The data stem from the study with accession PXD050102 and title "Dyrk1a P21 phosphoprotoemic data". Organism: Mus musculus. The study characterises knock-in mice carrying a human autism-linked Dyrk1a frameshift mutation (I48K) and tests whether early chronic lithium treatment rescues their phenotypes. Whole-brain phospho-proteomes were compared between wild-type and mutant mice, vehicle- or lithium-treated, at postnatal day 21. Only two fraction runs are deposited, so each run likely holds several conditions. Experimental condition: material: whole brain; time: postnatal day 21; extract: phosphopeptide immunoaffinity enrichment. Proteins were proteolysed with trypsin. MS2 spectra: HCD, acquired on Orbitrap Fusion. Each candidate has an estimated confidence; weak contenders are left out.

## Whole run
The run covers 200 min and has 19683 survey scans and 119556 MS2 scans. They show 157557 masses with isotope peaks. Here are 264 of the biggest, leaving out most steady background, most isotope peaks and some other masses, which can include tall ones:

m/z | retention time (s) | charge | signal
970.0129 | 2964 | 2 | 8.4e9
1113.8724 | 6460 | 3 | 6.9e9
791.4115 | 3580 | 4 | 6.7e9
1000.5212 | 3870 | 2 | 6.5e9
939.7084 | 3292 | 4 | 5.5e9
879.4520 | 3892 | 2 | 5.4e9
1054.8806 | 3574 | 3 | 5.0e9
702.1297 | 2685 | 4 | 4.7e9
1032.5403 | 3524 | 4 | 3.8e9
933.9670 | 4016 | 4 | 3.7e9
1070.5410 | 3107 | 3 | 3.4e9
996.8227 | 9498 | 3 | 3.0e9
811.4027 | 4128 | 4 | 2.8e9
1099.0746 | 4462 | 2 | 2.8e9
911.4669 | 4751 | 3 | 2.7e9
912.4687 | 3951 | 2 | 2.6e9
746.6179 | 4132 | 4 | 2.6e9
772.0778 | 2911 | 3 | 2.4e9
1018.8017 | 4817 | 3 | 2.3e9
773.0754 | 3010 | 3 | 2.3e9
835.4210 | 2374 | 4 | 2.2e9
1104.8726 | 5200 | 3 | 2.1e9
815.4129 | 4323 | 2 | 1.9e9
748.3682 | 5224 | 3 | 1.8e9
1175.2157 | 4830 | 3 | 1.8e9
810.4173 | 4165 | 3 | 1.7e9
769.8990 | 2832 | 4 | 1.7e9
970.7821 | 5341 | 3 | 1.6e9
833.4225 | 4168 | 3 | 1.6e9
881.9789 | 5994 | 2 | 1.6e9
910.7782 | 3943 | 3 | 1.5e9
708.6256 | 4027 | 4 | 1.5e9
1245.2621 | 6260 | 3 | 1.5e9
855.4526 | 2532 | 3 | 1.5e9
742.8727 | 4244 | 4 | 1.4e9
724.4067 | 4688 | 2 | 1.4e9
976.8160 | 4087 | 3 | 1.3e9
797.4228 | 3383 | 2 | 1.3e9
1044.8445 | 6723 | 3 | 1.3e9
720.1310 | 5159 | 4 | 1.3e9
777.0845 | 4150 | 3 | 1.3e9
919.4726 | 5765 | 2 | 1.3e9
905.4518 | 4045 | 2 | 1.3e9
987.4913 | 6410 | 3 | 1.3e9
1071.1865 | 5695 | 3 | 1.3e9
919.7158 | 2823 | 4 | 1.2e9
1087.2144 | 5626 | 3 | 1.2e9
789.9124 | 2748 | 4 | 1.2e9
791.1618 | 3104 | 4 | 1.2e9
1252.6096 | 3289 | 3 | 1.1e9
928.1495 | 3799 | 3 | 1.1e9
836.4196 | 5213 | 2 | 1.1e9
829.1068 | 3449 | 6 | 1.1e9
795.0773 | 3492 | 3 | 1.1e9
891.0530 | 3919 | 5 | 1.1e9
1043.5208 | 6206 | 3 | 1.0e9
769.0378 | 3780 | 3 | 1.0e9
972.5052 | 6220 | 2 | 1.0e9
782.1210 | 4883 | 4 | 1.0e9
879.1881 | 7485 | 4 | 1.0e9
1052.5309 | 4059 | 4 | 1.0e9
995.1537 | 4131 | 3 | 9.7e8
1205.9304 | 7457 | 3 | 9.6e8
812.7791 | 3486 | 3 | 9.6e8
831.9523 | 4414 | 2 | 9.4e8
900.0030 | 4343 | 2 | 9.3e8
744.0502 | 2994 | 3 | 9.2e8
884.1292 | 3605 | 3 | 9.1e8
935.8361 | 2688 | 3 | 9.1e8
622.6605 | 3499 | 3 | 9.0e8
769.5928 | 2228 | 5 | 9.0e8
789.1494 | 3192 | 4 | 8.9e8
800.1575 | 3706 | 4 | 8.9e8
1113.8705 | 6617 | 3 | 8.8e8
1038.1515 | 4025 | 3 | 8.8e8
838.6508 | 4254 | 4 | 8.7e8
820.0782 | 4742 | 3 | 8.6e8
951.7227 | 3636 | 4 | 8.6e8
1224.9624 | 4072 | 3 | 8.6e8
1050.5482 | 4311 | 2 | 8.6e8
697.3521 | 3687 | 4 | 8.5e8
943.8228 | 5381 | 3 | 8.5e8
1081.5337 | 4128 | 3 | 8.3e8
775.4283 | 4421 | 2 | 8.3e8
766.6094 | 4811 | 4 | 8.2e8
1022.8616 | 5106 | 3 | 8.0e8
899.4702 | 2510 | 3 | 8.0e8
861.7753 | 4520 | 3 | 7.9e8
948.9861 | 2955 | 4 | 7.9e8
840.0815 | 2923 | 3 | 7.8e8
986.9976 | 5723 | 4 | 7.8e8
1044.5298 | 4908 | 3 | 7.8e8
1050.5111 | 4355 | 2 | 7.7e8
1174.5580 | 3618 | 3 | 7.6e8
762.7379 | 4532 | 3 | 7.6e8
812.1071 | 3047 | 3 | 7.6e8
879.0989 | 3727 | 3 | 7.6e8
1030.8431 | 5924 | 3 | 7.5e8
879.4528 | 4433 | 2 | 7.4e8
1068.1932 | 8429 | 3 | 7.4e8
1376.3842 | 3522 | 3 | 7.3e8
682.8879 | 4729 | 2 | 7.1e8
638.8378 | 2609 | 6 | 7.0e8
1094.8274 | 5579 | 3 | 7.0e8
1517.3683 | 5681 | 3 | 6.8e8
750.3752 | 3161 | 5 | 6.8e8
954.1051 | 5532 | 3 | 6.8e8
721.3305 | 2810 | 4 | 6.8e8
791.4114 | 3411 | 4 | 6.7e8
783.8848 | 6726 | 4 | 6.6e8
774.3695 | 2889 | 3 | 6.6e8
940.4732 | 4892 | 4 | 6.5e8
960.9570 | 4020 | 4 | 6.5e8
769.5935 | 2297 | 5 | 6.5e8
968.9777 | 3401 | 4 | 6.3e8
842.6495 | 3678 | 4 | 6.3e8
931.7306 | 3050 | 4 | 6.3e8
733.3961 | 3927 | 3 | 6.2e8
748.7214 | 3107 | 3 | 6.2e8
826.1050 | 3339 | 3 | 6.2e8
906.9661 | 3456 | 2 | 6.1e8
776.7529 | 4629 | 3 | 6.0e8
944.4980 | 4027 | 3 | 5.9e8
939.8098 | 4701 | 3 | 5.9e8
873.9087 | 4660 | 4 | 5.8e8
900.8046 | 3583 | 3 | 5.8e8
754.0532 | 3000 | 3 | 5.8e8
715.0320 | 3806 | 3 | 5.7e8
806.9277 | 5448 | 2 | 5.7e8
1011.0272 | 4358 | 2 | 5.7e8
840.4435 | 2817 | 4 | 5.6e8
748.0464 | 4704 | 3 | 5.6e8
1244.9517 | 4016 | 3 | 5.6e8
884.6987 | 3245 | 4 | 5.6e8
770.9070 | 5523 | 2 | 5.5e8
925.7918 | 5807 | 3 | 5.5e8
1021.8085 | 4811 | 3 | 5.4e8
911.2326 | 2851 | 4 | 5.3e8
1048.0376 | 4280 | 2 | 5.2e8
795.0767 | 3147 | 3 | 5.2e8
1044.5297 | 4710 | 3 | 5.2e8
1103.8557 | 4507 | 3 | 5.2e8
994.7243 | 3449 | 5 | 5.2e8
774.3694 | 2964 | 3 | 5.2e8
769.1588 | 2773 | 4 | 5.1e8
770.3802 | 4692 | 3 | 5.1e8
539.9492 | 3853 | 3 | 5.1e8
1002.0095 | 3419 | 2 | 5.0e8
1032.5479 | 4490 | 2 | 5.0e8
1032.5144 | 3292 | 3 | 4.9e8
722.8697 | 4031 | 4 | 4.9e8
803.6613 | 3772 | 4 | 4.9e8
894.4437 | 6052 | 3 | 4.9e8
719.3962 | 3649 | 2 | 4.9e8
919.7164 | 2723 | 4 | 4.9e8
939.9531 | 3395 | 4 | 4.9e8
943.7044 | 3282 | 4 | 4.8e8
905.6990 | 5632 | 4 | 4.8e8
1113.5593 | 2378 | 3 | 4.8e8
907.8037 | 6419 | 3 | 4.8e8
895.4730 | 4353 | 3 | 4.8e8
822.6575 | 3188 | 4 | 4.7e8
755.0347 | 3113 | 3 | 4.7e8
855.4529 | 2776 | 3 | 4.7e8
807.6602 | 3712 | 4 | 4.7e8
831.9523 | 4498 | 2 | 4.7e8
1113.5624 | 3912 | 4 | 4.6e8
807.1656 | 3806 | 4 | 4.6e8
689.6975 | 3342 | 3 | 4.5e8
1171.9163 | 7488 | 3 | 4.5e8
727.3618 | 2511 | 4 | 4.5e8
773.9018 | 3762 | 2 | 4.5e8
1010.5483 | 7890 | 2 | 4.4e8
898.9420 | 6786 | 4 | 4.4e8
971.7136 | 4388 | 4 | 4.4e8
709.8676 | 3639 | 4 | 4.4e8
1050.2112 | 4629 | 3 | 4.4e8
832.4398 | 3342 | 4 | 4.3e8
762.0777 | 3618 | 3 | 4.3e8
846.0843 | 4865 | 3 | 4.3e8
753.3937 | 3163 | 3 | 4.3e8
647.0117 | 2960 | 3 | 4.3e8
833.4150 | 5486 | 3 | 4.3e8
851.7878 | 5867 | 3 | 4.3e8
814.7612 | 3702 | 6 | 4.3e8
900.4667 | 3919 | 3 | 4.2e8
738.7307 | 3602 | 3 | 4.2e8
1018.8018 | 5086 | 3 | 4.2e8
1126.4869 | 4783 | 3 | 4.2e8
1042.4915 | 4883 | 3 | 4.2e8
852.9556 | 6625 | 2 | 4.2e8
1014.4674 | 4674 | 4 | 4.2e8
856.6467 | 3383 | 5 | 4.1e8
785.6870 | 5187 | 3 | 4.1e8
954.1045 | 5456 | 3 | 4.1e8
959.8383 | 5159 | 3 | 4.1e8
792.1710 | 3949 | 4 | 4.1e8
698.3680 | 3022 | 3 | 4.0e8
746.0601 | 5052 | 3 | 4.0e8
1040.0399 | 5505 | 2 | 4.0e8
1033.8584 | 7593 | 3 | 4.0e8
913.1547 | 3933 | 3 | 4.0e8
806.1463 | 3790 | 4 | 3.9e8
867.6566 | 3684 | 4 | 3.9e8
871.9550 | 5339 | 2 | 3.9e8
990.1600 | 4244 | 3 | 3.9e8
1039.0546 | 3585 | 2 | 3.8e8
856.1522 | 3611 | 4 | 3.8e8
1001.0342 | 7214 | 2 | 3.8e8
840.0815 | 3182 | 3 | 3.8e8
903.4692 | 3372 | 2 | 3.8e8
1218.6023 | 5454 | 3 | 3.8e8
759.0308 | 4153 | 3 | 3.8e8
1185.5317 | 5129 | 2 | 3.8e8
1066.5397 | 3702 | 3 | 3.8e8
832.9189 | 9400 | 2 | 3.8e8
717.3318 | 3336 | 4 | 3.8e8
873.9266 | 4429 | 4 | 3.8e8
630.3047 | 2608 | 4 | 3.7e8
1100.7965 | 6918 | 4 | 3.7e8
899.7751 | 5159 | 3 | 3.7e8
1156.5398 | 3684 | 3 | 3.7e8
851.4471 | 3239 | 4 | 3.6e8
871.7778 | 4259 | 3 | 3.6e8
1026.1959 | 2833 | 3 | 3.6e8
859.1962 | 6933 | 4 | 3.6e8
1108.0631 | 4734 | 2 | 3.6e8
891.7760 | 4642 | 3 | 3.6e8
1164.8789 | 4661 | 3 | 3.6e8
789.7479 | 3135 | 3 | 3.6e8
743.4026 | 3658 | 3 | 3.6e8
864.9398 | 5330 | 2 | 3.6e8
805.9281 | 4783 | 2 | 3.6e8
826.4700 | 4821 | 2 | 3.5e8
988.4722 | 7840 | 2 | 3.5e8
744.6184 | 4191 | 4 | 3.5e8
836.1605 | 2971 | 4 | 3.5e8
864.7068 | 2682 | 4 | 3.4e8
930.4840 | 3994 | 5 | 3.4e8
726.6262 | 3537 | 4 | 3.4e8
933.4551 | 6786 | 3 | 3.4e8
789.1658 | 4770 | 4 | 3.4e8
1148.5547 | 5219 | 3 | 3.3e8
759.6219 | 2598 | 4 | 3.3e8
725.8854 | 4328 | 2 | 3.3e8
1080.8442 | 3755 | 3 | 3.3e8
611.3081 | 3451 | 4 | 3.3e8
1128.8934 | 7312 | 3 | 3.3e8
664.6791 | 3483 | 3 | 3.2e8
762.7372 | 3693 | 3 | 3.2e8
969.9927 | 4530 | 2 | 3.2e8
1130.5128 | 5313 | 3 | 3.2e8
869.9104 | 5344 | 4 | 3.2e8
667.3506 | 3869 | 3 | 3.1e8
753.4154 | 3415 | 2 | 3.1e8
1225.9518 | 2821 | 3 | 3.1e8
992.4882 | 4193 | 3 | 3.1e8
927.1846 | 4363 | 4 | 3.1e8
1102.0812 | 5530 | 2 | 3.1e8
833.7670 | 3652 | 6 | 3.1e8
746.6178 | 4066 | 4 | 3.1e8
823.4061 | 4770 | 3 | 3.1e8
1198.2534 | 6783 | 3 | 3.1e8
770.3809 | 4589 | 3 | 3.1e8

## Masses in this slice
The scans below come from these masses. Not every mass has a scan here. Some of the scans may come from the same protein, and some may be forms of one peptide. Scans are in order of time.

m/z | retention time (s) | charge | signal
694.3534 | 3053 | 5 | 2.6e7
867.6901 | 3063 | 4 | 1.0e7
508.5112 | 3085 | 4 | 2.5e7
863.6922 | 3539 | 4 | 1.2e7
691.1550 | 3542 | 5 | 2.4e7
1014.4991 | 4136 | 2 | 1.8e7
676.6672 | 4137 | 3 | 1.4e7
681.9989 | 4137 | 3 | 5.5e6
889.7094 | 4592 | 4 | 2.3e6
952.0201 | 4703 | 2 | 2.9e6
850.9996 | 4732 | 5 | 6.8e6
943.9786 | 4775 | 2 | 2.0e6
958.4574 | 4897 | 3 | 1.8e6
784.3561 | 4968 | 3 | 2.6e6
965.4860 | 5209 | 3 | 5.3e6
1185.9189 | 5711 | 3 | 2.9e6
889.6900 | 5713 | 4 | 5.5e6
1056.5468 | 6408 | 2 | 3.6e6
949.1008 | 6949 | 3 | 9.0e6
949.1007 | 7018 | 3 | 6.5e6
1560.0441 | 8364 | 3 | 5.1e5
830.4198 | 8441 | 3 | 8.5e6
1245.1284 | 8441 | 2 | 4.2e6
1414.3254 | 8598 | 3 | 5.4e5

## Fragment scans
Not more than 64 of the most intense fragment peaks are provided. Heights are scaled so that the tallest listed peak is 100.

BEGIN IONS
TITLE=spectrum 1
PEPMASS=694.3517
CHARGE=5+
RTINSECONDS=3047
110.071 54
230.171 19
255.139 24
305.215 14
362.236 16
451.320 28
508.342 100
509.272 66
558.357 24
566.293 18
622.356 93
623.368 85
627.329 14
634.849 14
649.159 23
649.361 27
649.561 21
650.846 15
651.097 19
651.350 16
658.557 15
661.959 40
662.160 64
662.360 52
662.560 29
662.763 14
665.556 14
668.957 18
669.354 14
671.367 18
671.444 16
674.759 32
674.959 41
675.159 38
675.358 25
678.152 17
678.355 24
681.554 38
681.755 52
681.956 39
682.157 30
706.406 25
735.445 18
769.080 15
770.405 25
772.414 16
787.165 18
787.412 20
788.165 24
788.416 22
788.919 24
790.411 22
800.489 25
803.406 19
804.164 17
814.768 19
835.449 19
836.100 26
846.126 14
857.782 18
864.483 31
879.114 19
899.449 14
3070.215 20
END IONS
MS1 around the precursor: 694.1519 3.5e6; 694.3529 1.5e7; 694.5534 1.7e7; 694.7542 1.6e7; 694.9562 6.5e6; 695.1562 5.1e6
Annotation:
451.320: y1
508.342: y2
623.368: y3
770.405: y4
899.449: y5
362.236: b1
509.272: b2
622.356: b3
735.445: b4
864.483: b5
706.406: y4-CH4SO
835.449: y5-CH4SO
558.357: b3-CH4SO
671.444: b4-CH4SO
800.489: b5-CH4SO
674.759: parent-H3PO4^5
681.554: parent-CH4SO^5
110.071: Imm-H
305.215: tag ion
674.959: parent-H3PO4^5 isotope
675.159: parent-H3PO4^5 2nd isotope
675.358: parent-H3PO4^5 3rd isotope
681.755: parent-CH4SO^5 isotope
681.956: parent-CH4SO^5 2nd isotope
682.157: parent-CH4SO^5 3rd isotope
Rank 1: [TMTpro]-GM[Oxidation]IIEHEGDRPAS[Phospho]K[TMTpro]TEIEM[Oxidation]DGK[TMTpro]
Confidence: 0.55
Runners-up: [TMTpro]-GM[Oxidation]IIEHEGDRPASK[TMTpro]T[Phospho]EIEM[Oxidation]DGK[TMTpro] 0.35
Protein: Sodium/calcium exchanger 1 (Slc8a1, P70414)

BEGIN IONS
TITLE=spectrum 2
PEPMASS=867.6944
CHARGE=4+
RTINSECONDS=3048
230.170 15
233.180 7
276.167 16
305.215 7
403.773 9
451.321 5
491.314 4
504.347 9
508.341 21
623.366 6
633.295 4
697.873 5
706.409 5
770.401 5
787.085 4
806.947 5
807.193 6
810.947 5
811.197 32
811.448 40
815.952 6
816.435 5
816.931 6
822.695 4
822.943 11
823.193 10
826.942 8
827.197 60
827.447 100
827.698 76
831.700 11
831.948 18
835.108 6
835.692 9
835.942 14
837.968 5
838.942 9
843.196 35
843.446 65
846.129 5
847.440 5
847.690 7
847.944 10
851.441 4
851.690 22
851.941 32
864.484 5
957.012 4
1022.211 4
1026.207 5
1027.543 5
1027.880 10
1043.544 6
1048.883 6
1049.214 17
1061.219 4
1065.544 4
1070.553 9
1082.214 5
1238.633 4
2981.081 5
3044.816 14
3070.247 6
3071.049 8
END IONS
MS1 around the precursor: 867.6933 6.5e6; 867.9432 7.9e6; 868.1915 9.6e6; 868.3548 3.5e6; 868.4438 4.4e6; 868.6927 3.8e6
Annotation:
451.321: y1
508.341: y2
623.366: y3
770.401: y4
837.968: y9++
864.484: b5
491.314: y2-NH3
706.409: y4-CH4SO
1238.633: b9-CH4SO
843.196: parent-H3PO4++++
851.690: parent-CH4SO++++
305.215: tag ion
843.446: parent-H3PO4++++ isotope
851.941: parent-CH4SO++++ isotope
Rank 1: [TMTpro]-GM[Oxidation]IIEHEGDRPAS[Phospho]K[TMTpro]TEIEM[Oxidation]DGK[TMTpro]
Confidence: 0.75
Runners-up: [TMTpro]-GM[Oxidation]IIEHEGDRPASK[TMTpro]T[Phospho]EIEM[Oxidation]DGK[TMTpro] 0.10
Protein: Sodium/calcium exchanger 1 (Slc8a1, P70414)

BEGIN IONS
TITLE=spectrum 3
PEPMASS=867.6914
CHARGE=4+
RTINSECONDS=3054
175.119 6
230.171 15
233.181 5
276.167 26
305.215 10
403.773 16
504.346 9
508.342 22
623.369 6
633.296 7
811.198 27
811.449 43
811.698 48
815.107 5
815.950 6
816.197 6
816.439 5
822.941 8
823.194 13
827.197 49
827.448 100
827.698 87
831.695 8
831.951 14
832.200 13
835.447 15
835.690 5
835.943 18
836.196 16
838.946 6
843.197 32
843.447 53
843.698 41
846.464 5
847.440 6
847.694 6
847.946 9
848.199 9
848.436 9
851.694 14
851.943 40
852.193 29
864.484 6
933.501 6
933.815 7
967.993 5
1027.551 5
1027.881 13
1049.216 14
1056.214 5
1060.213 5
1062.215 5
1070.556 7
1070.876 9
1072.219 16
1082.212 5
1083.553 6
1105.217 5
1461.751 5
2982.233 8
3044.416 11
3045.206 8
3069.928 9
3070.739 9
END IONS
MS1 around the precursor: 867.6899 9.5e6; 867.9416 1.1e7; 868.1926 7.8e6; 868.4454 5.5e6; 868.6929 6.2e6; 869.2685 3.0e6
Annotation:
508.342: y2
623.369: y3
1083.553: y13++
864.484: b5
835.447: y5-CH4SO
846.464: b5-H2O
848.436: b13-H3PO4++
843.197: parent-H3PO4++++
851.694: parent-CH4SO++++
305.215: tag ion
843.447: parent-H3PO4++++ isotope
843.698: parent-H3PO4++++ 2nd isotope
851.943: parent-CH4SO++++ isotope
852.193: parent-CH4SO++++ 2nd isotope
Rank 1: [TMTpro]-GM[Oxidation]IIEHEGDRPAS[Phospho]K[TMTpro]TEIEM[Oxidation]DGK[TMTpro]
Confidence: 0.50
Runners-up: [TMTpro]-GM[Oxidation]IIEHEGDRPASK[TMTpro]T[Phospho]EIEM[Oxidation]DGK[TMTpro] 0.10; none of these 0.40
Protein: Sodium/calcium exchanger 1 (Slc8a1, P70414), if the peptide is right

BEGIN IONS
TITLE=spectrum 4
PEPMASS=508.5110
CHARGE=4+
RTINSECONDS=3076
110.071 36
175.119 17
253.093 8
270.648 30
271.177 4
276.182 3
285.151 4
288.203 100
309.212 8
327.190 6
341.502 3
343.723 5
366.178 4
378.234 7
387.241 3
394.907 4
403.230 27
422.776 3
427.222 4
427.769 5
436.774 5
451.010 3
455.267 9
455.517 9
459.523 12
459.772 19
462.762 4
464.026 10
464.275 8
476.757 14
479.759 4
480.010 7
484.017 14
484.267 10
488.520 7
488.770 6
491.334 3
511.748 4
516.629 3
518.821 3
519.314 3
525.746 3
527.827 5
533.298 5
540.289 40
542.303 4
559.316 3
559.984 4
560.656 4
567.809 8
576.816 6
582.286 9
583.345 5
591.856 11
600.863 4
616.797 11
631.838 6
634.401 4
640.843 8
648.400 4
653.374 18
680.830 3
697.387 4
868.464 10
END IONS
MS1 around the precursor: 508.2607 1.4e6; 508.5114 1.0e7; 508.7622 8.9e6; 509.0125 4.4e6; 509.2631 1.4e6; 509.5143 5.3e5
Annotation: no ion series assigned
Rank 1: unidentified

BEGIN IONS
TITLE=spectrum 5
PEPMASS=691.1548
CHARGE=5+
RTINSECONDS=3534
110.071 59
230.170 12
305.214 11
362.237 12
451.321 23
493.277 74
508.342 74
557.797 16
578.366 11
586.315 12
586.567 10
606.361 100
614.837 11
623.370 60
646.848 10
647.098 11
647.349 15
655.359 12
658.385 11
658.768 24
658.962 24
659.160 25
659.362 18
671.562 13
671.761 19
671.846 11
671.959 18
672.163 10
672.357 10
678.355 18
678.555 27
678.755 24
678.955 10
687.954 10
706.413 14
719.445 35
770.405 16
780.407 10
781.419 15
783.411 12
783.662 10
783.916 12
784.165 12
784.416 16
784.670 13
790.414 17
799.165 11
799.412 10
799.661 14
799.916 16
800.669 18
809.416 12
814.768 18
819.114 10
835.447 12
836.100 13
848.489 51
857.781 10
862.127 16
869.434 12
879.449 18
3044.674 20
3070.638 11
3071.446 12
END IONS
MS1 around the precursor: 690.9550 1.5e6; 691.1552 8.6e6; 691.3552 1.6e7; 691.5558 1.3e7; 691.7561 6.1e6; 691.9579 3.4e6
Annotation:
451.321: y1
508.342: y2
623.370: y3
770.405: y4
362.237: b1
493.277: b2
606.361: b3
719.445: b4
848.489: b5
557.797: b7++
586.315: b8++
835.447: y5-CH4SO
578.366: a3
671.562: parent-H3PO4^5
678.355: parent-CH4SO^5
110.071: Imm-H
305.214: tag ion
671.761: parent-H3PO4^5 isotope
671.959: parent-H3PO4^5 2nd isotope
672.163: parent-H3PO4^5 3rd isotope
678.555: parent-CH4SO^5 isotope
678.755: parent-CH4SO^5 2nd isotope
678.955: parent-CH4SO^5 3rd isotope
Rank 1: [TMTpro]-GMIIEHEGDRPAS[Phospho]K[TMTpro]TEIEM[Oxidation]DGK[TMTpro]
Confidence: 0.65
Runners-up: [TMTpro]-GMIIEHEGDRPASK[TMTpro]T[Phospho]EIEM[Oxidation]DGK[TMTpro] 0.35
Protein: Sodium/calcium exchanger 1 (Slc8a1, P70414)

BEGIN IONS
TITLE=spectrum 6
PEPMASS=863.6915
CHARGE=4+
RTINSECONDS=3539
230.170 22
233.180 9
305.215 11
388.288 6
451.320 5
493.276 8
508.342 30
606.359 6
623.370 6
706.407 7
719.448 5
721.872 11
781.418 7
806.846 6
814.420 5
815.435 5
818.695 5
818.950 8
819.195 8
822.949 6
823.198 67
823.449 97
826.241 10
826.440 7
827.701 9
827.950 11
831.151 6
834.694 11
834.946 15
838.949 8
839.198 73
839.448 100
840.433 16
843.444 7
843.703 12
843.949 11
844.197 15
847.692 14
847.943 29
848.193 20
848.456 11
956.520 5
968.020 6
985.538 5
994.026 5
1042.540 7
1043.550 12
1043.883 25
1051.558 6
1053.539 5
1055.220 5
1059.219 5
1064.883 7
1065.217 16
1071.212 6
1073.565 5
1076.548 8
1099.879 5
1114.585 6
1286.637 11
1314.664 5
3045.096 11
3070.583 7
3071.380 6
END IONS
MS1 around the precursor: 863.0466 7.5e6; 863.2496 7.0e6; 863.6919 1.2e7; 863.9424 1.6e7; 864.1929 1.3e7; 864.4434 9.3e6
Annotation:
451.320: y1
508.342: y2
623.370: y3
493.276: b2
606.359: b3
719.448: b4
985.538: b6
1114.585: b7
1286.637: b9
721.872: b10++
706.407: y4-CH4SO
956.520: y12-H3PO4++
840.433: b13-H3PO4++
839.198: parent-H3PO4++++
847.692: parent-CH4SO++++
305.215: tag ion
839.448: parent-H3PO4++++ isotope
847.943: parent-CH4SO++++ isotope
848.193: parent-CH4SO++++ 2nd isotope
Rank 1: [TMTpro]-GMIIEHEGDRPAS[Phospho]K[TMTpro]TEIEM[Oxidation]DGK[TMTpro]
Confidence: 0.95
Runners-up: [TMTpro]-GMIIEHEGDRPASK[TMTpro]T[Phospho]EIEM[Oxidation]DGK[TMTpro] 0.05
Protein: Sodium/calcium exchanger 1 (Slc8a1, P70414)

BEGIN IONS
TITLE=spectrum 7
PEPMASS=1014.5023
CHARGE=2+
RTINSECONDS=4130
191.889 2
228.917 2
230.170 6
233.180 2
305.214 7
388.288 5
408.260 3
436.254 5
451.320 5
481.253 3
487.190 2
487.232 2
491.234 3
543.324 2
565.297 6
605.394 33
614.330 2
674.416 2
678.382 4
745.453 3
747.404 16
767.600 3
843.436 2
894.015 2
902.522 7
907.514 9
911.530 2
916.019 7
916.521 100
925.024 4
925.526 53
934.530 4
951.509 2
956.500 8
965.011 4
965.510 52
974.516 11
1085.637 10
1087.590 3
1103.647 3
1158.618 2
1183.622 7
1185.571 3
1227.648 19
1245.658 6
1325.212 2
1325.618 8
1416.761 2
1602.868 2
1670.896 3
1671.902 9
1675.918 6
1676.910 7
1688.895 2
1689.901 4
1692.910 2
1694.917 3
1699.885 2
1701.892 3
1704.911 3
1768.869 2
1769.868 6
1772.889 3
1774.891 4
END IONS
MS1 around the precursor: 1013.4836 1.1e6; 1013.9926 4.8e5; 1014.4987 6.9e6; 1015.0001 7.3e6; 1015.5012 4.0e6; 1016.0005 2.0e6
Annotation:
451.320: y1
605.394: y3
843.436: y5
1183.622: y8
436.254: b1
565.297: b2
678.382: b3
1185.571: b7
674.416: y4-H3PO4
745.453: y5-H3PO4
1085.637: y8-H3PO4
543.324: y8-H3PO4++
747.404: b4-H3PO4
1087.590: b7-H3PO4
1158.618: b8-H3PO4
1325.618: b9-H3PO4
408.260: a1
965.510: parent-H3PO4++
305.214: tag ion
Rank 1: [TMTpro]-MELS[Phospho]PSRAS[Phospho]PGK[TMTpro]
Confidence: 0.99
Protein: Palmdelphin (Palmd, Q3UVT7)

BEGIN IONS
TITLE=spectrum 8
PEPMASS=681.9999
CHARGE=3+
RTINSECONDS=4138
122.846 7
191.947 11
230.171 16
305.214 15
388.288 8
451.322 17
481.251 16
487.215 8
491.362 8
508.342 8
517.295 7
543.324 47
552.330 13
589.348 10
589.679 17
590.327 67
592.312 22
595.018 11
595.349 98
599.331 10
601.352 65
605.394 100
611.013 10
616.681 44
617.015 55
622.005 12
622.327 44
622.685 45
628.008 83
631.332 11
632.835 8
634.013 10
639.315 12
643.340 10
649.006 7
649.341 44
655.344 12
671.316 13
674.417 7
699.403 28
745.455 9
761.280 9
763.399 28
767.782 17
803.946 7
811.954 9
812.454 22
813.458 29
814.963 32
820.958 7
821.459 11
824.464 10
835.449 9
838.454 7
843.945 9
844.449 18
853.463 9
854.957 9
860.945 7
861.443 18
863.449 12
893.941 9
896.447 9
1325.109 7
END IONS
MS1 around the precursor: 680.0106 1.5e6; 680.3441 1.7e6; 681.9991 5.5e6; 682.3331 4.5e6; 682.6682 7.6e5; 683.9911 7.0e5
Annotation:
451.322: y1
508.342: y2
605.394: y3
592.312: y8++
674.417: y4-H3PO4
745.455: y5-H3PO4
543.324: y8-H3PO4++
517.295: b2-CH4SO
763.399: b4-H3PO4
671.316: b9-H3PO4++
649.341: parent-H3PO4+++
305.214: tag ion
Rank 1: [TMTpro]-M[Oxidation]ELS[Phospho]PSRAS[Phospho]PGK[TMTpro]
Confidence: 0.95
Protein: Palmdelphin (Palmd, Q3UVT7)

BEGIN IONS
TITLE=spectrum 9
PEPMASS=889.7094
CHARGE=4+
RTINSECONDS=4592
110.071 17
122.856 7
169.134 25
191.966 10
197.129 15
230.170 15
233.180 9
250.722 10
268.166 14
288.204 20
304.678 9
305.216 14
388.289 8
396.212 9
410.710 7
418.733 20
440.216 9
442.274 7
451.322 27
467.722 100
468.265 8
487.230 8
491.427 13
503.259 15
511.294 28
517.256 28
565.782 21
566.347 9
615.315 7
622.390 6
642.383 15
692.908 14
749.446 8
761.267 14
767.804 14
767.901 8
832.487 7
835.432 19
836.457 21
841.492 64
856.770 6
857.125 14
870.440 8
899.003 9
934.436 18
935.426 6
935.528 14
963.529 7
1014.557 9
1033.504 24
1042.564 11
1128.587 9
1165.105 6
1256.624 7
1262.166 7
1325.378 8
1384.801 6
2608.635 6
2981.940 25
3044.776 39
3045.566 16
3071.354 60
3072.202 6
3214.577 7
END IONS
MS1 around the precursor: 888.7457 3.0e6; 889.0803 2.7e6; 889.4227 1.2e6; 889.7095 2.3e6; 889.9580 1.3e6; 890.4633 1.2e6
Annotation:
451.322: y1
566.347: y2
642.383: y6++
1384.801: y7
692.908: y7++
749.446: y8++
841.492: y10++
899.003: y11++
963.529: y12++
1042.564: y14++
1128.587: y16++
1262.166: y19++
442.274: b1
934.436: b5
467.722: b5++
1033.504: b6
517.256: b6++
565.782: b7++
615.315: b8++
832.487: y10-H2O++
511.294: b2-H3PO4
304.678: b3-H3PO4++
836.457: b5-H3PO4
418.733: b5-H3PO4++
935.528: b6-H3PO4
468.265: b6-H3PO4++
169.134: int VP-CO
197.129: int VP
268.166: int PVA
440.216: int PVAGD
110.071: Imm-H
305.216: tag ion
Rank 1: [TMTpro]-HS[Phospho]PLDVPVAGDGTEDPSLTGNK[TMTpro]NDK[TMTpro]
Confidence: 0.99
Protein: Palmdelphin (Palmd, Q3UVT7)

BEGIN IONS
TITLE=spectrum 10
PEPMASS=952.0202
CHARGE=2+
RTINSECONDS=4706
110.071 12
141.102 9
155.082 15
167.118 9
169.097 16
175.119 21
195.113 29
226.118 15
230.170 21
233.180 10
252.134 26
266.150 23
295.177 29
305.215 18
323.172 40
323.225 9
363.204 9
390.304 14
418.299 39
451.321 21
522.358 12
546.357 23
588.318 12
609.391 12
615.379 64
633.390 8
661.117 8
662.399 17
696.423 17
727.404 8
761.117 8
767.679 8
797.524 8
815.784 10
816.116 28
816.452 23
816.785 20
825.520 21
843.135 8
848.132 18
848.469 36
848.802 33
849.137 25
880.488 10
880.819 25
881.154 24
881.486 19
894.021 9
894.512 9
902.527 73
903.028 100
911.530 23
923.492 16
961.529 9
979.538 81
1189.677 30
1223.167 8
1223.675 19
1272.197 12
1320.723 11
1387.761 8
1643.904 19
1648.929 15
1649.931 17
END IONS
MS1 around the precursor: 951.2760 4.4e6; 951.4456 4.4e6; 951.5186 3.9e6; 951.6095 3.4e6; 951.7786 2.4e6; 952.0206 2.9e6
Annotation:
451.321: y1
522.358: y2
609.391: y3
696.423: y4
979.538: y7
1189.677: y9
418.299: b1
546.357: b2
923.492: b5
961.529: y7-H2O
615.379: b3-H3PO4
825.520: b5-H3PO4
390.304: a1
902.527: parent-H3PO4++
305.215: tag ion
903.028: parent-H3PO4++ isotope
Rank 1: [TMTpro]-LQS[Phospho]PLPGESSAK[TMTpro] isolated at M+1
Confidence: 0.99
Protein: DNA-binding protein RFX7 (Rfx7, F8VPJ6)

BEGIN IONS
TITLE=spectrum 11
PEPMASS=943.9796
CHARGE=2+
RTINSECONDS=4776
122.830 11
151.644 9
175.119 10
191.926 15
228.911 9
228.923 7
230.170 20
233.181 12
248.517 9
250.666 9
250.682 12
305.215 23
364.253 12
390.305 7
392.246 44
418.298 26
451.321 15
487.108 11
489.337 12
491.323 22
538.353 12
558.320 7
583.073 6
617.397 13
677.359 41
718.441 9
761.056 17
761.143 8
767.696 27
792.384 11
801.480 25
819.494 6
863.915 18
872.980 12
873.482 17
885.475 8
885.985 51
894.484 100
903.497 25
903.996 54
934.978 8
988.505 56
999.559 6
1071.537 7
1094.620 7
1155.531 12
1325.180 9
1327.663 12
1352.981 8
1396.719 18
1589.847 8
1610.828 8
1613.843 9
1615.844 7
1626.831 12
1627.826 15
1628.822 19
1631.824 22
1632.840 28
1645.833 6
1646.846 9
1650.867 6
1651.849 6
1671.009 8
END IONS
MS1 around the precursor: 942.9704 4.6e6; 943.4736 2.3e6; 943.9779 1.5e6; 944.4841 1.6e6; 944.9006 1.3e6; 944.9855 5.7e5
Annotation:
175.119: y1
677.359: y7
792.384: y8
988.505: y10
418.298: b1
489.337: b2
617.397: b3
718.441: b4
1071.537: y11-H3PO4
801.480: b5-H3PO4
390.305: a1
934.978: parent-H2O++
305.215: tag ion
Rank 1: [TMTpro]-LAQTT[Phospho]PVDSALGSSR
Confidence: 0.99
Protein: DNA-binding protein RFX7 (Rfx7, F8VPJ6)

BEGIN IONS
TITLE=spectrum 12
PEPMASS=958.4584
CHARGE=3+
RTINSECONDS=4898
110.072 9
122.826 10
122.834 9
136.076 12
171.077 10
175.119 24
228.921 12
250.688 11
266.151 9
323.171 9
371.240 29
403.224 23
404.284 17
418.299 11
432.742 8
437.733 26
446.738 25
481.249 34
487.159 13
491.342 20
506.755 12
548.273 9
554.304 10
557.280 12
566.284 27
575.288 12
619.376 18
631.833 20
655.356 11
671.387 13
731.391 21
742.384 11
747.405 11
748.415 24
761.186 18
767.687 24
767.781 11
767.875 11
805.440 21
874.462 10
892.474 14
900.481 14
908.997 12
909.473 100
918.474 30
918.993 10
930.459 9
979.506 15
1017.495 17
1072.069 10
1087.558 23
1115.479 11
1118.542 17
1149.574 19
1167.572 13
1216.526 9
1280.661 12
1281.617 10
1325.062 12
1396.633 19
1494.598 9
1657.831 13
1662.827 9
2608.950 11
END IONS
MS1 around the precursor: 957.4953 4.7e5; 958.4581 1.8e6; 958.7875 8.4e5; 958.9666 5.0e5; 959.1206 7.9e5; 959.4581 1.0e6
Annotation:
175.119: y1
371.240: y3
1115.479: y11
1216.526: y12
1494.598: y14
404.284: b1
619.376: b4
748.415: b5
805.440: b6
892.474: b7
979.506: b8
1167.572: b10
1280.661: b11
1657.831: b14
554.304: y6-H3PO4
655.356: y7-H3PO4
742.384: y8-H3PO4
930.459: y10-H3PO4
1017.495: y11-H3PO4
1118.542: y12-H3PO4
1281.617: y13-H3PO4
1396.633: y14-H3PO4
874.462: b7-H2O
1149.574: b10-H2O
136.076: Imm-Y
Rank 1: [TMTpro]-VAGSEGSSSTLVDYTSTSSTGGS[Phospho]PVR
Confidence: 0.98
Protein: E3 ubiquitin-protein ligase RBBP6 (Rbbp6, P97868)

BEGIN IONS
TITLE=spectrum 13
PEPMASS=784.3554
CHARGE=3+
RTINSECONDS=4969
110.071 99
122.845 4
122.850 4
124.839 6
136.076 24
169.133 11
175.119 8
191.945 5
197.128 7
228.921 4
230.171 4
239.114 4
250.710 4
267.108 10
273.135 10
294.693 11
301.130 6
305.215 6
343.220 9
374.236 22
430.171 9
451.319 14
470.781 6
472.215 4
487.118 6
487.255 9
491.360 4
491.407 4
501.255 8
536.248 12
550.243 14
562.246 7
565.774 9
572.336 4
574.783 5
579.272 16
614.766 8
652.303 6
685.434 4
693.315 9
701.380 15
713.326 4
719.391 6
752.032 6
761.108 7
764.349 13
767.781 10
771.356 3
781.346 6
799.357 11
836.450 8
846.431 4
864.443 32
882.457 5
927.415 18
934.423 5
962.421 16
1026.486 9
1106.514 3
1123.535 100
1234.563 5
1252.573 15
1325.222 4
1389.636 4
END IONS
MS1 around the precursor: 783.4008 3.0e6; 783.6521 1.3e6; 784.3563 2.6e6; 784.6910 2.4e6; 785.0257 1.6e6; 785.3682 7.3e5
Annotation:
175.119: y1
579.272: y4
693.315: y5
764.349: y6
927.415: y7
1026.486: y8
1123.535: y9
1252.573: y10
1389.636: y11
472.215: b1
799.357: b4
962.421: b5
550.243: b6++
614.766: b7++
562.246: y4-NH3
1106.514: y9-NH3
1234.563: y10-H2O
572.336: b3-H3PO4
652.303: b3-H2O
701.380: b4-H3PO4
781.346: b4-H2O
864.443: b5-H3PO4
501.255: b6-H3PO4++
565.774: b7-H3PO4++
934.423: a5
169.133: int PV-CO
197.128: int PV
239.114: int HE-CO
267.108: int HE
273.135: int YH-CO
301.130: int YH
430.171: int EYH
110.071: Imm-H
136.076: Imm-Y
305.215: tag ion
Rank 1: [TMTpro]-S[Phospho]PTEYHEPVYANPFC[Carbamidomethyl]R
Confidence: 0.99
Protein: Palmdelphin (Palmd, Q3UVT7)

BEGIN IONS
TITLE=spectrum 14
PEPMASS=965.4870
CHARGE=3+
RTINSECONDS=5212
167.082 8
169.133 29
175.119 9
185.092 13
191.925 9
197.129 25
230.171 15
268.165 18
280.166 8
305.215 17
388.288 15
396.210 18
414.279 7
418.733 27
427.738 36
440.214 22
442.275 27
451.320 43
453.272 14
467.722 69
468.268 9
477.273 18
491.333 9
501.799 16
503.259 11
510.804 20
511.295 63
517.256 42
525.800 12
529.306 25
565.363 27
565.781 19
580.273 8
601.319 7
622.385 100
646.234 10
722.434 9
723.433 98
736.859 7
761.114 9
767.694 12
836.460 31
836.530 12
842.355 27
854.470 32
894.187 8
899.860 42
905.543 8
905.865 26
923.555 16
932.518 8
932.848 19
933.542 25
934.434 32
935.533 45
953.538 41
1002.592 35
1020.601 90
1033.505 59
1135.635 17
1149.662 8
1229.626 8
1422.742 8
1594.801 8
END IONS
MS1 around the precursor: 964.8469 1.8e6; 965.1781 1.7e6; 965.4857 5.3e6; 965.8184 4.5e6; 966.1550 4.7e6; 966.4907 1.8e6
Relative to scan 9, the neutral mass is about 661.37 Da lighter. The peaks in common include scan 9's b1, b5, b5++, b6, b6++, b7++ and y1. Shifted by that mass, divided by the ion's charge: that scan's y7 to 723.433 (y4 here), y10++ to 510.804 (y7++ here).
Annotation:
451.320: y1
565.363: y2
622.385: y3
723.433: y4
923.555: y6
1020.601: y7
510.804: y7++
1135.635: y8
1422.742: y11
1594.801: y13
442.275: b1
934.434: b5
467.722: b5++
1033.505: b6
517.256: b6++
565.781: b7++
1229.626: b8
736.859: b11++
905.543: y6-H2O
453.272: y6-H2O++
1002.592: y7-H2O
501.799: y7-H2O++
511.295: b2-H3PO4
836.460: b5-H3PO4
418.733: b5-H3PO4++
935.533: b6-H3PO4
468.268: b6-H3PO4++
414.279: a1
167.082: int PS-H2O
169.133: int VP-CO
185.092: int PS
197.129: int VP
268.165: int PVA
440.214: int PVAGD
305.215: tag ion
Rank 1: [TMTpro]-HS[Phospho]PLDVPVAGDGTEDPSLTGNK[TMTpro]
Confidence: 0.99
Protein: Palmdelphin (Palmd, Q3UVT7)

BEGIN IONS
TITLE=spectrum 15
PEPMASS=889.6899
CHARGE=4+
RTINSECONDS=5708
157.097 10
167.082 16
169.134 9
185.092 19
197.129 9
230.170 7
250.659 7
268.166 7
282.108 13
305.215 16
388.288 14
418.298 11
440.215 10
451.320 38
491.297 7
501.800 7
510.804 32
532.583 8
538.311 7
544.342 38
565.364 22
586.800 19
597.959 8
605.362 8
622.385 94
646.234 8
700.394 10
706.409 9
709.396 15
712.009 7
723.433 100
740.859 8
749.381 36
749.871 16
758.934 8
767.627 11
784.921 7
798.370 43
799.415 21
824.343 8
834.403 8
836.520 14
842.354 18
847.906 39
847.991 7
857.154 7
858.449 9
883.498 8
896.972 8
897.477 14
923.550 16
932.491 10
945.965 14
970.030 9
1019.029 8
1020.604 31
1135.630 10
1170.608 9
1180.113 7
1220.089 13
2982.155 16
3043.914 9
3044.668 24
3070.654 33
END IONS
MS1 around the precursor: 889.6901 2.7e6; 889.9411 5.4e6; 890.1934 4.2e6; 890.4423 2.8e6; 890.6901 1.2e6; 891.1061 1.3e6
Compared with scan 14, the neutral mass is about 661.29 Da heavier. The peaks in common include scan 14's y1, y2, y3, y4, y6, y7, y7++ and y8. Shifted by that mass, divided by the ion's charge: scan 14's b5++ to 798.370 (b11++ here), b6++ to 847.906 (b12++ here).
Annotation:
451.320: y1
565.364: y2
622.385: y3
723.433: y4
836.520: y5
923.550: y6
1020.604: y7
510.804: y7++
1135.630: y8
418.298: b1
740.859: b10++
798.370: b11++
532.583: b11+++
847.906: b12++
597.959: b13+++
945.965: b14++
712.009: b17+++
605.362: y3-NH3
706.409: y4-NH3
501.800: y7-H2O++
544.342: b3-H3PO4
586.800: b8-H3PO4++
749.381: b11-H3PO4++
896.972: b14-H3PO4++
932.491: b15-H3PO4++
157.097: int PS-CO
167.082: int PS-H2O
169.134: int VP-CO
185.092: int PS
197.129: int VP
268.166: int PVA
440.215: int PVAGD
305.215: tag ion
897.477: b14-H3PO4++ isotope
Rank 1: [TMTpro]-LGS[Phospho]PARHS[Phospho]PLDVPVAGDGTEDPSLTGNK[TMTpro]
Confidence: 0.99
Protein: Palmdelphin (Palmd, Q3UVT7)

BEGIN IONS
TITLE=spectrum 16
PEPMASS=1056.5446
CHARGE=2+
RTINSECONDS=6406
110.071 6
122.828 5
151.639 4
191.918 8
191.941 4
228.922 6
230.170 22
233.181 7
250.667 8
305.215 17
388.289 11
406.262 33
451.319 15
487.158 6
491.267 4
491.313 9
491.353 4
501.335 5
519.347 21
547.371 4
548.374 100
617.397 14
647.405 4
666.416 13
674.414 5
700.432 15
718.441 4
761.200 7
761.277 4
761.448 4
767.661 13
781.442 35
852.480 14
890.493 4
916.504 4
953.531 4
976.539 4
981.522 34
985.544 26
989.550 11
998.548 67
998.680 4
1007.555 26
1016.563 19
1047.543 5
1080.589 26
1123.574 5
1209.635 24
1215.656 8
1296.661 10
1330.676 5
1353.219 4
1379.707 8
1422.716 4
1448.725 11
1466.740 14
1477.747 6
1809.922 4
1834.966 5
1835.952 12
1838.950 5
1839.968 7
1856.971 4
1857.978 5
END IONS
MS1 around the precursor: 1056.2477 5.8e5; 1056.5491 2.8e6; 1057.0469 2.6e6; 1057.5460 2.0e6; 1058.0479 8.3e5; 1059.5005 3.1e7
Annotation:
451.319: y1
548.374: y2
406.262: b1
519.347: b2
666.416: b3
781.442: b4
852.480: b5
981.522: b6
1080.589: b7
1209.635: b8
1296.661: b9
617.397: y3-H3PO4
718.441: y4-H3PO4
501.335: b2-H2O
1379.707: b10-H2O
1466.740: b11-H3PO4
491.353: a2
953.531: a6
1007.555: parent-H3PO4++
1047.543: parent-H2O++
305.215: tag ion
Rank 1: [TMTpro]-TIFDAEVESTS[Phospho]PK[TMTpro]
Confidence: 0.95
Protein: Exocyst complex component 6B (Exoc6b, A6H5Z3)

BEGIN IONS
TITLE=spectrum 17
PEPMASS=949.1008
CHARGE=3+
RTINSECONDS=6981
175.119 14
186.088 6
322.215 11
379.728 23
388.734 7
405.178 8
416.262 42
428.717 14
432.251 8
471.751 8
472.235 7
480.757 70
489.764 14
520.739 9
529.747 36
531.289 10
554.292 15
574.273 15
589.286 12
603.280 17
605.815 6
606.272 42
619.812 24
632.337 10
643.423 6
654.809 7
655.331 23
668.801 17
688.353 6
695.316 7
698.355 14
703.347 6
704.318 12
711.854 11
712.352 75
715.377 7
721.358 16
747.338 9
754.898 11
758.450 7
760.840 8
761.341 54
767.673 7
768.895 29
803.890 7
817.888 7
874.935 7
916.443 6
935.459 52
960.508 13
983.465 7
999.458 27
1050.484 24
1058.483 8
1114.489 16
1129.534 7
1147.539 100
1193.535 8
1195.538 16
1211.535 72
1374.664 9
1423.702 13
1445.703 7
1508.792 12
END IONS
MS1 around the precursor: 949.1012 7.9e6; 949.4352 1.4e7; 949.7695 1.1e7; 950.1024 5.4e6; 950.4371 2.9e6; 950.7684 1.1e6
Annotation: no ion series assigned
Rank 1: no reliable match

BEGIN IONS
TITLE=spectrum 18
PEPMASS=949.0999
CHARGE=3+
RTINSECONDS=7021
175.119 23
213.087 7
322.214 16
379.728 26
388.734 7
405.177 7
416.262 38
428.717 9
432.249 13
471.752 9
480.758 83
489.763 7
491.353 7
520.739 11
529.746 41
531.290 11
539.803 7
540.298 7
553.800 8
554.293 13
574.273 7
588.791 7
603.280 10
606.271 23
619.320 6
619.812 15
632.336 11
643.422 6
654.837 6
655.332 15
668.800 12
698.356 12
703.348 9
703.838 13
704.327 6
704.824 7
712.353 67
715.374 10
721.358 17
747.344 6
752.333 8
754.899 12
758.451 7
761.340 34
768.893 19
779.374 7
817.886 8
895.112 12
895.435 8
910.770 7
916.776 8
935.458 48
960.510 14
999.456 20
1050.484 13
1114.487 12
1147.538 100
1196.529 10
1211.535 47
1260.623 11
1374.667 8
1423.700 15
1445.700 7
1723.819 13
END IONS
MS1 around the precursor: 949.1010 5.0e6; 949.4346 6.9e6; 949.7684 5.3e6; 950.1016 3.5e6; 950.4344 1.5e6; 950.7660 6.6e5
Annotation: no ion series assigned
Rank 1: unassigned

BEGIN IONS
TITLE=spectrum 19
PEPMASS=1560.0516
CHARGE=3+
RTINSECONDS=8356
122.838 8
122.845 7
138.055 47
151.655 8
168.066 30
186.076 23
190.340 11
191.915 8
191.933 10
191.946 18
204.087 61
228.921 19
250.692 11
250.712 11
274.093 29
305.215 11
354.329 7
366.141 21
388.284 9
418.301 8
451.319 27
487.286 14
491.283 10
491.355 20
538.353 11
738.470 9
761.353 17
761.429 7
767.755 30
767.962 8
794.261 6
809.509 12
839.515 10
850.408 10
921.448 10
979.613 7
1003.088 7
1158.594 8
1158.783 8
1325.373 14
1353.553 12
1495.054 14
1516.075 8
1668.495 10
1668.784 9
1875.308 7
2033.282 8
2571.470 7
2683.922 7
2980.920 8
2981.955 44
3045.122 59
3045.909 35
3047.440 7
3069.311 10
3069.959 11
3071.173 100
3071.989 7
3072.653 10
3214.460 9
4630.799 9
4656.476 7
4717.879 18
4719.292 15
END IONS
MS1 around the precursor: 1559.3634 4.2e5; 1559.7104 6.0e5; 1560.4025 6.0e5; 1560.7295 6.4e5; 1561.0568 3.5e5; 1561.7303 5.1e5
Annotation:
451.319: y1
538.353: y2
738.470: y4
809.509: y5
979.613: y7
850.408: b5
921.448: b6
3214.460: b23-H3PO4
305.215: tag ion
Rank 1: [TMTpro]-ETDEAAFEPDYNES[Phospho]DS[Phospho]ESNVSVK[TMTpro]EEEAVASISK[TMTpro]
Confidence: 0.10
Runners-up: [TMTpro]-ETDEAAFEPDYNESDS[Phospho]ES[Phospho]NVSVK[TMTpro]EEEAVASISK[TMTpro] 0.10; [TMTpro]-ETDEAAFEPDYNES[Phospho]DSES[Phospho]NVSVK[TMTpro]EEEAVASISK[TMTpro] 0.10; [TMTpro]-ETDEAAFEPDYNESDS[Phospho]ESNVS[Phospho]VK[TMTpro]EEEAVASISK[TMTpro] 0.10; none of these 0.60
Protein: E3 ubiquitin-protein ligase RBBP6 (Rbbp6, P97868), if the peptide is right

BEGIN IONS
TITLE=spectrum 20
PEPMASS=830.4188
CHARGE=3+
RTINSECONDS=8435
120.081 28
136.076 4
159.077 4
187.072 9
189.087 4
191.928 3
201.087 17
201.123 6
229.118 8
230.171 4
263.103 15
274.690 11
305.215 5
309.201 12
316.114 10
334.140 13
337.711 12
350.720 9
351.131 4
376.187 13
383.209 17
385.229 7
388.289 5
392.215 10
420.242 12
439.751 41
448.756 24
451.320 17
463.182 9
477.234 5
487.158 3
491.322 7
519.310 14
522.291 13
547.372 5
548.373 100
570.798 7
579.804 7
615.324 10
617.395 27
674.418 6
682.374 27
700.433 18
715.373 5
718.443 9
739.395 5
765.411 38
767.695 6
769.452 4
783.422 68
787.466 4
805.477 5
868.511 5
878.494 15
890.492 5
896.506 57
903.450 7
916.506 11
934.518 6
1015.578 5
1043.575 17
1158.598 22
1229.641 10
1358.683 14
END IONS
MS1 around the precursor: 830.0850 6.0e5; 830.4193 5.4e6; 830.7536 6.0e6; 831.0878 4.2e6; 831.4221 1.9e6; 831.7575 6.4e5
Against scan 16, this peptide measures about 377.16 Da heavier. Shared peaks include scan 16's y1 and y2. Moved by the same mass: scan 16's b1 to 783.422 (b4 here), b2 to 896.506 (b5 here), b3 to 1043.575 (b6 here), b4 to 1158.598 (b7 here), b5 to 1229.641 (b8 here).
Annotation:
451.320: y1
548.373: y2
274.690: y2++
715.373: y3
903.450: y5
420.242: b1
519.310: b2
682.374: b3
783.422: b4
896.506: b5
1043.575: b6
1158.598: b7
1229.641: b8
1358.683: b9
617.395: y3-H3PO4
309.201: y3-H3PO4++
718.443: y4-H3PO4
805.477: y5-H3PO4
934.518: y6-H3PO4
765.411: b4-H2O
878.494: b5-H2O
868.511: a5
1015.578: a6
159.077: int DA-CO
187.072: int DA
189.087: int ST
201.087: int AE
201.123: int EV-CO
229.118: int EV
263.103: int FD
316.114: int DAE
334.140: int FDA
376.187: int IFD
463.182: int FDAE
477.234: int TIFD
120.081: Imm-F
136.076: Imm-Y
305.215: tag ion
Rank 1: [TMTpro]-DVYTIFDAEVESTS[Phospho]PK[TMTpro]
Confidence: 0.99
Protein: Exocyst complex component 6B (Exoc6b, A6H5Z3)

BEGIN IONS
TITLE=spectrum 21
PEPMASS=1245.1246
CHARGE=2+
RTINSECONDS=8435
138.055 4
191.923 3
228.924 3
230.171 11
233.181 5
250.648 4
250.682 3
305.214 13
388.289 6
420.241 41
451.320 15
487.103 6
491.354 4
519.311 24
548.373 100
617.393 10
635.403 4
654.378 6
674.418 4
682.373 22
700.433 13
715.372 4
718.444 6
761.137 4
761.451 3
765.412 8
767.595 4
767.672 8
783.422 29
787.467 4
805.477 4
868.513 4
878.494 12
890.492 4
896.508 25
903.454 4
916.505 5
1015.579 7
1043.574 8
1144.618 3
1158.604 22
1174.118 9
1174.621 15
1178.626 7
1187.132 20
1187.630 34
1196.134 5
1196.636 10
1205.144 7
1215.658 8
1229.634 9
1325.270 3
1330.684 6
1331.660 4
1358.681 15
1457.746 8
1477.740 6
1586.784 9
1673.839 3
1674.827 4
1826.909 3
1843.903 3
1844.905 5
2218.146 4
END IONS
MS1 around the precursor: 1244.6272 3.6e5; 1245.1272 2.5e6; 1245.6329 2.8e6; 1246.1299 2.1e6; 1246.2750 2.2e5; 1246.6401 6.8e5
The same neutral mass as scan 20, at another charge and at about the same time. Shared peaks include scan 20's b6, b7, b8, b9, y1, y2, y3 and y5.
Annotation:
451.320: y1
548.373: y2
715.372: y3
903.454: y5
420.241: b1
519.311: b2
682.373: b3
783.422: b4
896.508: b5
1043.574: b6
1158.604: b7
1229.634: b8
1358.681: b9
1457.746: b10
1586.784: b11
1673.839: b12
617.393: y3-H3PO4
718.444: y4-H3PO4
805.477: y5-H3PO4
765.412: b4-H2O
878.494: b5-H2O
1843.903: b14-H3PO4
654.378: a3
868.513: a5
1015.579: a6
1330.684: a9
1196.134: parent-H3PO4++
305.214: tag ion
1196.636: parent-H3PO4++ isotope
1844.905: b14-H3PO4 isotope
Rank 1: [TMTpro]-DVYTIFDAEVESTS[Phospho]PK[TMTpro]
Confidence: 0.98
Protein: Exocyst complex component 6B (Exoc6b, A6H5Z3)

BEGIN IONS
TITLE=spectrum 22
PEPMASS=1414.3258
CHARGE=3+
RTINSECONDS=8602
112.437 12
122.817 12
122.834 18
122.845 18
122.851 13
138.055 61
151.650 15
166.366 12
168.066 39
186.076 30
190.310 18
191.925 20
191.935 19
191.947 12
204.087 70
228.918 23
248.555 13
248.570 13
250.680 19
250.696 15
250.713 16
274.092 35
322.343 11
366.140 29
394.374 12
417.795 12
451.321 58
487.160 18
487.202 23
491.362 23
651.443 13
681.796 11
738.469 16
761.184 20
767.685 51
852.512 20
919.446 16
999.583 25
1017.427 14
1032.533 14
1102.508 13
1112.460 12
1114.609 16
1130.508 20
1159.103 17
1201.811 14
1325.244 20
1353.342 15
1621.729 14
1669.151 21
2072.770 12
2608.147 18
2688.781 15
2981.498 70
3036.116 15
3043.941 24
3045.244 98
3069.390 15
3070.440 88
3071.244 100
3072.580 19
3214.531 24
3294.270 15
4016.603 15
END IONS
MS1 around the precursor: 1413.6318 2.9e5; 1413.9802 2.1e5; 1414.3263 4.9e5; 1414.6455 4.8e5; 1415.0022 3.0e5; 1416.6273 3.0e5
Annotation:
451.321: y1
651.443: y3
738.469: y4
852.512: y5
999.583: y6
1114.609: y7
1017.427: b6
1130.508: b7
919.446: b6-H3PO4
1032.533: b7-H3PO4
1102.508: a7
Rank 1: [TMTpro]-SNS[Phospho]TDQISFS[Phospho]PGDNQAQSEIGEQQLDFNSTVK[TMTpro] isolated at M+1
Confidence: 0.30
Runners-up: [TMTpro]-SNST[Phospho]DQISFS[Phospho]PGDNQAQSEIGEQQLDFNSTVK[TMTpro] isolated at M+1 0.20; [TMTpro]-S[Phospho]NSTDQISFS[Phospho]PGDNQAQSEIGEQQLDFNSTVK[TMTpro] isolated at M+1 0.15; [TMTpro]-SNS[Phospho]TDQIS[Phospho]FSPGDNQAQSEIGEQQLDFNSTVK[TMTpro] isolated at M+1 0.05; none of these 0.30
Protein: DNA-binding protein RFX7 (Rfx7, F8VPJ6), if the peptide is right

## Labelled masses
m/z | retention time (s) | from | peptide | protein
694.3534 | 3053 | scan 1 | [TMTpro]-GM[Oxidation]IIEHEGDRPAS[Phospho]K[TMTpro]TEIEM[Oxidation]DGK[TMTpro] (site uncertain) | Slc8a1
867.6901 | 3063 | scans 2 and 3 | [TMTpro]-GM[Oxidation]IIEHEGDRPAS[Phospho]K[TMTpro]TEIEM[Oxidation]DGK[TMTpro] (site uncertain) | Slc8a1
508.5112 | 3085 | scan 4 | unassigned | -
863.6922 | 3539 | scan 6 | [TMTpro]-GMIIEHEGDRPAS[Phospho]K[TMTpro]TEIEM[Oxidation]DGK[TMTpro] (site uncertain) | Slc8a1
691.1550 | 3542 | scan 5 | [TMTpro]-GMIIEHEGDRPAS[Phospho]K[TMTpro]TEIEM[Oxidation]DGK[TMTpro] (site uncertain) | Slc8a1
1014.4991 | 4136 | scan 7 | [TMTpro]-MELS[Phospho]PSRAS[Phospho]PGK[TMTpro] | Palmd
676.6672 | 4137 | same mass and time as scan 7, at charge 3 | [TMTpro]-MELS[Phospho]PSRAS[Phospho]PGK[TMTpro] | Palmd
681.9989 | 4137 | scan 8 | [TMTpro]-M[Oxidation]ELS[Phospho]PSRAS[Phospho]PGK[TMTpro] | Palmd
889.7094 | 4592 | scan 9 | [TMTpro]-HS[Phospho]PLDVPVAGDGTEDPSLTGNK[TMTpro]NDK[TMTpro] | Palmd
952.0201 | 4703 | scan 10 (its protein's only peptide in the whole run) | [TMTpro]-LQS[Phospho]PLPGESSAK[TMTpro] isolated at M+1 | Rfx7 (rests on one peptide)
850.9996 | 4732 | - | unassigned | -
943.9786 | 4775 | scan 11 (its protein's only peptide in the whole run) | [TMTpro]-LAQTT[Phospho]PVDSALGSSR | Rfx7 (rests on one peptide)
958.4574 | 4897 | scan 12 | [TMTpro]-VAGSEGSSSTLVDYTSTSSTGGS[Phospho]PVR | Rbbp6
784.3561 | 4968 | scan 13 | [TMTpro]-S[Phospho]PTEYHEPVYANPFC[Carbamidomethyl]R | Palmd
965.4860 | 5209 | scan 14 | [TMTpro]-HS[Phospho]PLDVPVAGDGTEDPSLTGNK[TMTpro] | Palmd
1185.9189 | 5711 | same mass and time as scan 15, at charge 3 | [TMTpro]-LGS[Phospho]PARHS[Phospho]PLDVPVAGDGTEDPSLTGNK[TMTpro] | Palmd
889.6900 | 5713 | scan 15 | [TMTpro]-LGS[Phospho]PARHS[Phospho]PLDVPVAGDGTEDPSLTGNK[TMTpro] | Palmd
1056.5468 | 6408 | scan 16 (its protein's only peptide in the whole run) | [TMTpro]-TIFDAEVESTS[Phospho]PK[TMTpro] | Exoc6b (rests on one peptide)
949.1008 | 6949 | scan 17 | unassigned | -
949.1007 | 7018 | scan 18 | unassigned | -
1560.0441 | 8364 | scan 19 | [TMTpro]-ETDEAAFEPDYNES[Phospho]DS[Phospho]ESNVSVK[TMTpro]EEEAVASISK[TMTpro] (only a guess) | Rbbp6, if the peptide is right
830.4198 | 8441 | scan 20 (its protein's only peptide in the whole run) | [TMTpro]-DVYTIFDAEVESTS[Phospho]PK[TMTpro] | Exoc6b (rests on one peptide)
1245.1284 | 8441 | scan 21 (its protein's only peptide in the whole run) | [TMTpro]-DVYTIFDAEVESTS[Phospho]PK[TMTpro] | Exoc6b (rests on one peptide)
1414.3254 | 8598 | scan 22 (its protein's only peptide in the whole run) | [TMTpro]-SNS[Phospho]TDQISFS[Phospho]PGDNQAQSEIGEQQLDFNSTVK[TMTpro] isolated at M+1 (only a guess) | Rfx7, if the peptide is right (rests on one peptide)

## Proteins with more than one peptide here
- Scans 7, 8, 9, 13, 14 and 15: 5 peptides of Palmdelphin (Palmd, Q3UVT7). These scans cover residues 252-267, 367-378 and 513-543 of its 551 residues.
- Scans 10 and 11: 2 peptides of DNA-binding protein RFX7 (Rfx7, F8VPJ6). These scans cover residues 320-331 and 984-998 of its 1459 residues. Scan 22 may belong here too.
- Scans 16, 20 and 21: 2 peptides of Exocyst complex component 6B (Exoc6b, A6H5Z3). These scans cover residues 248-263 of its 810 residues.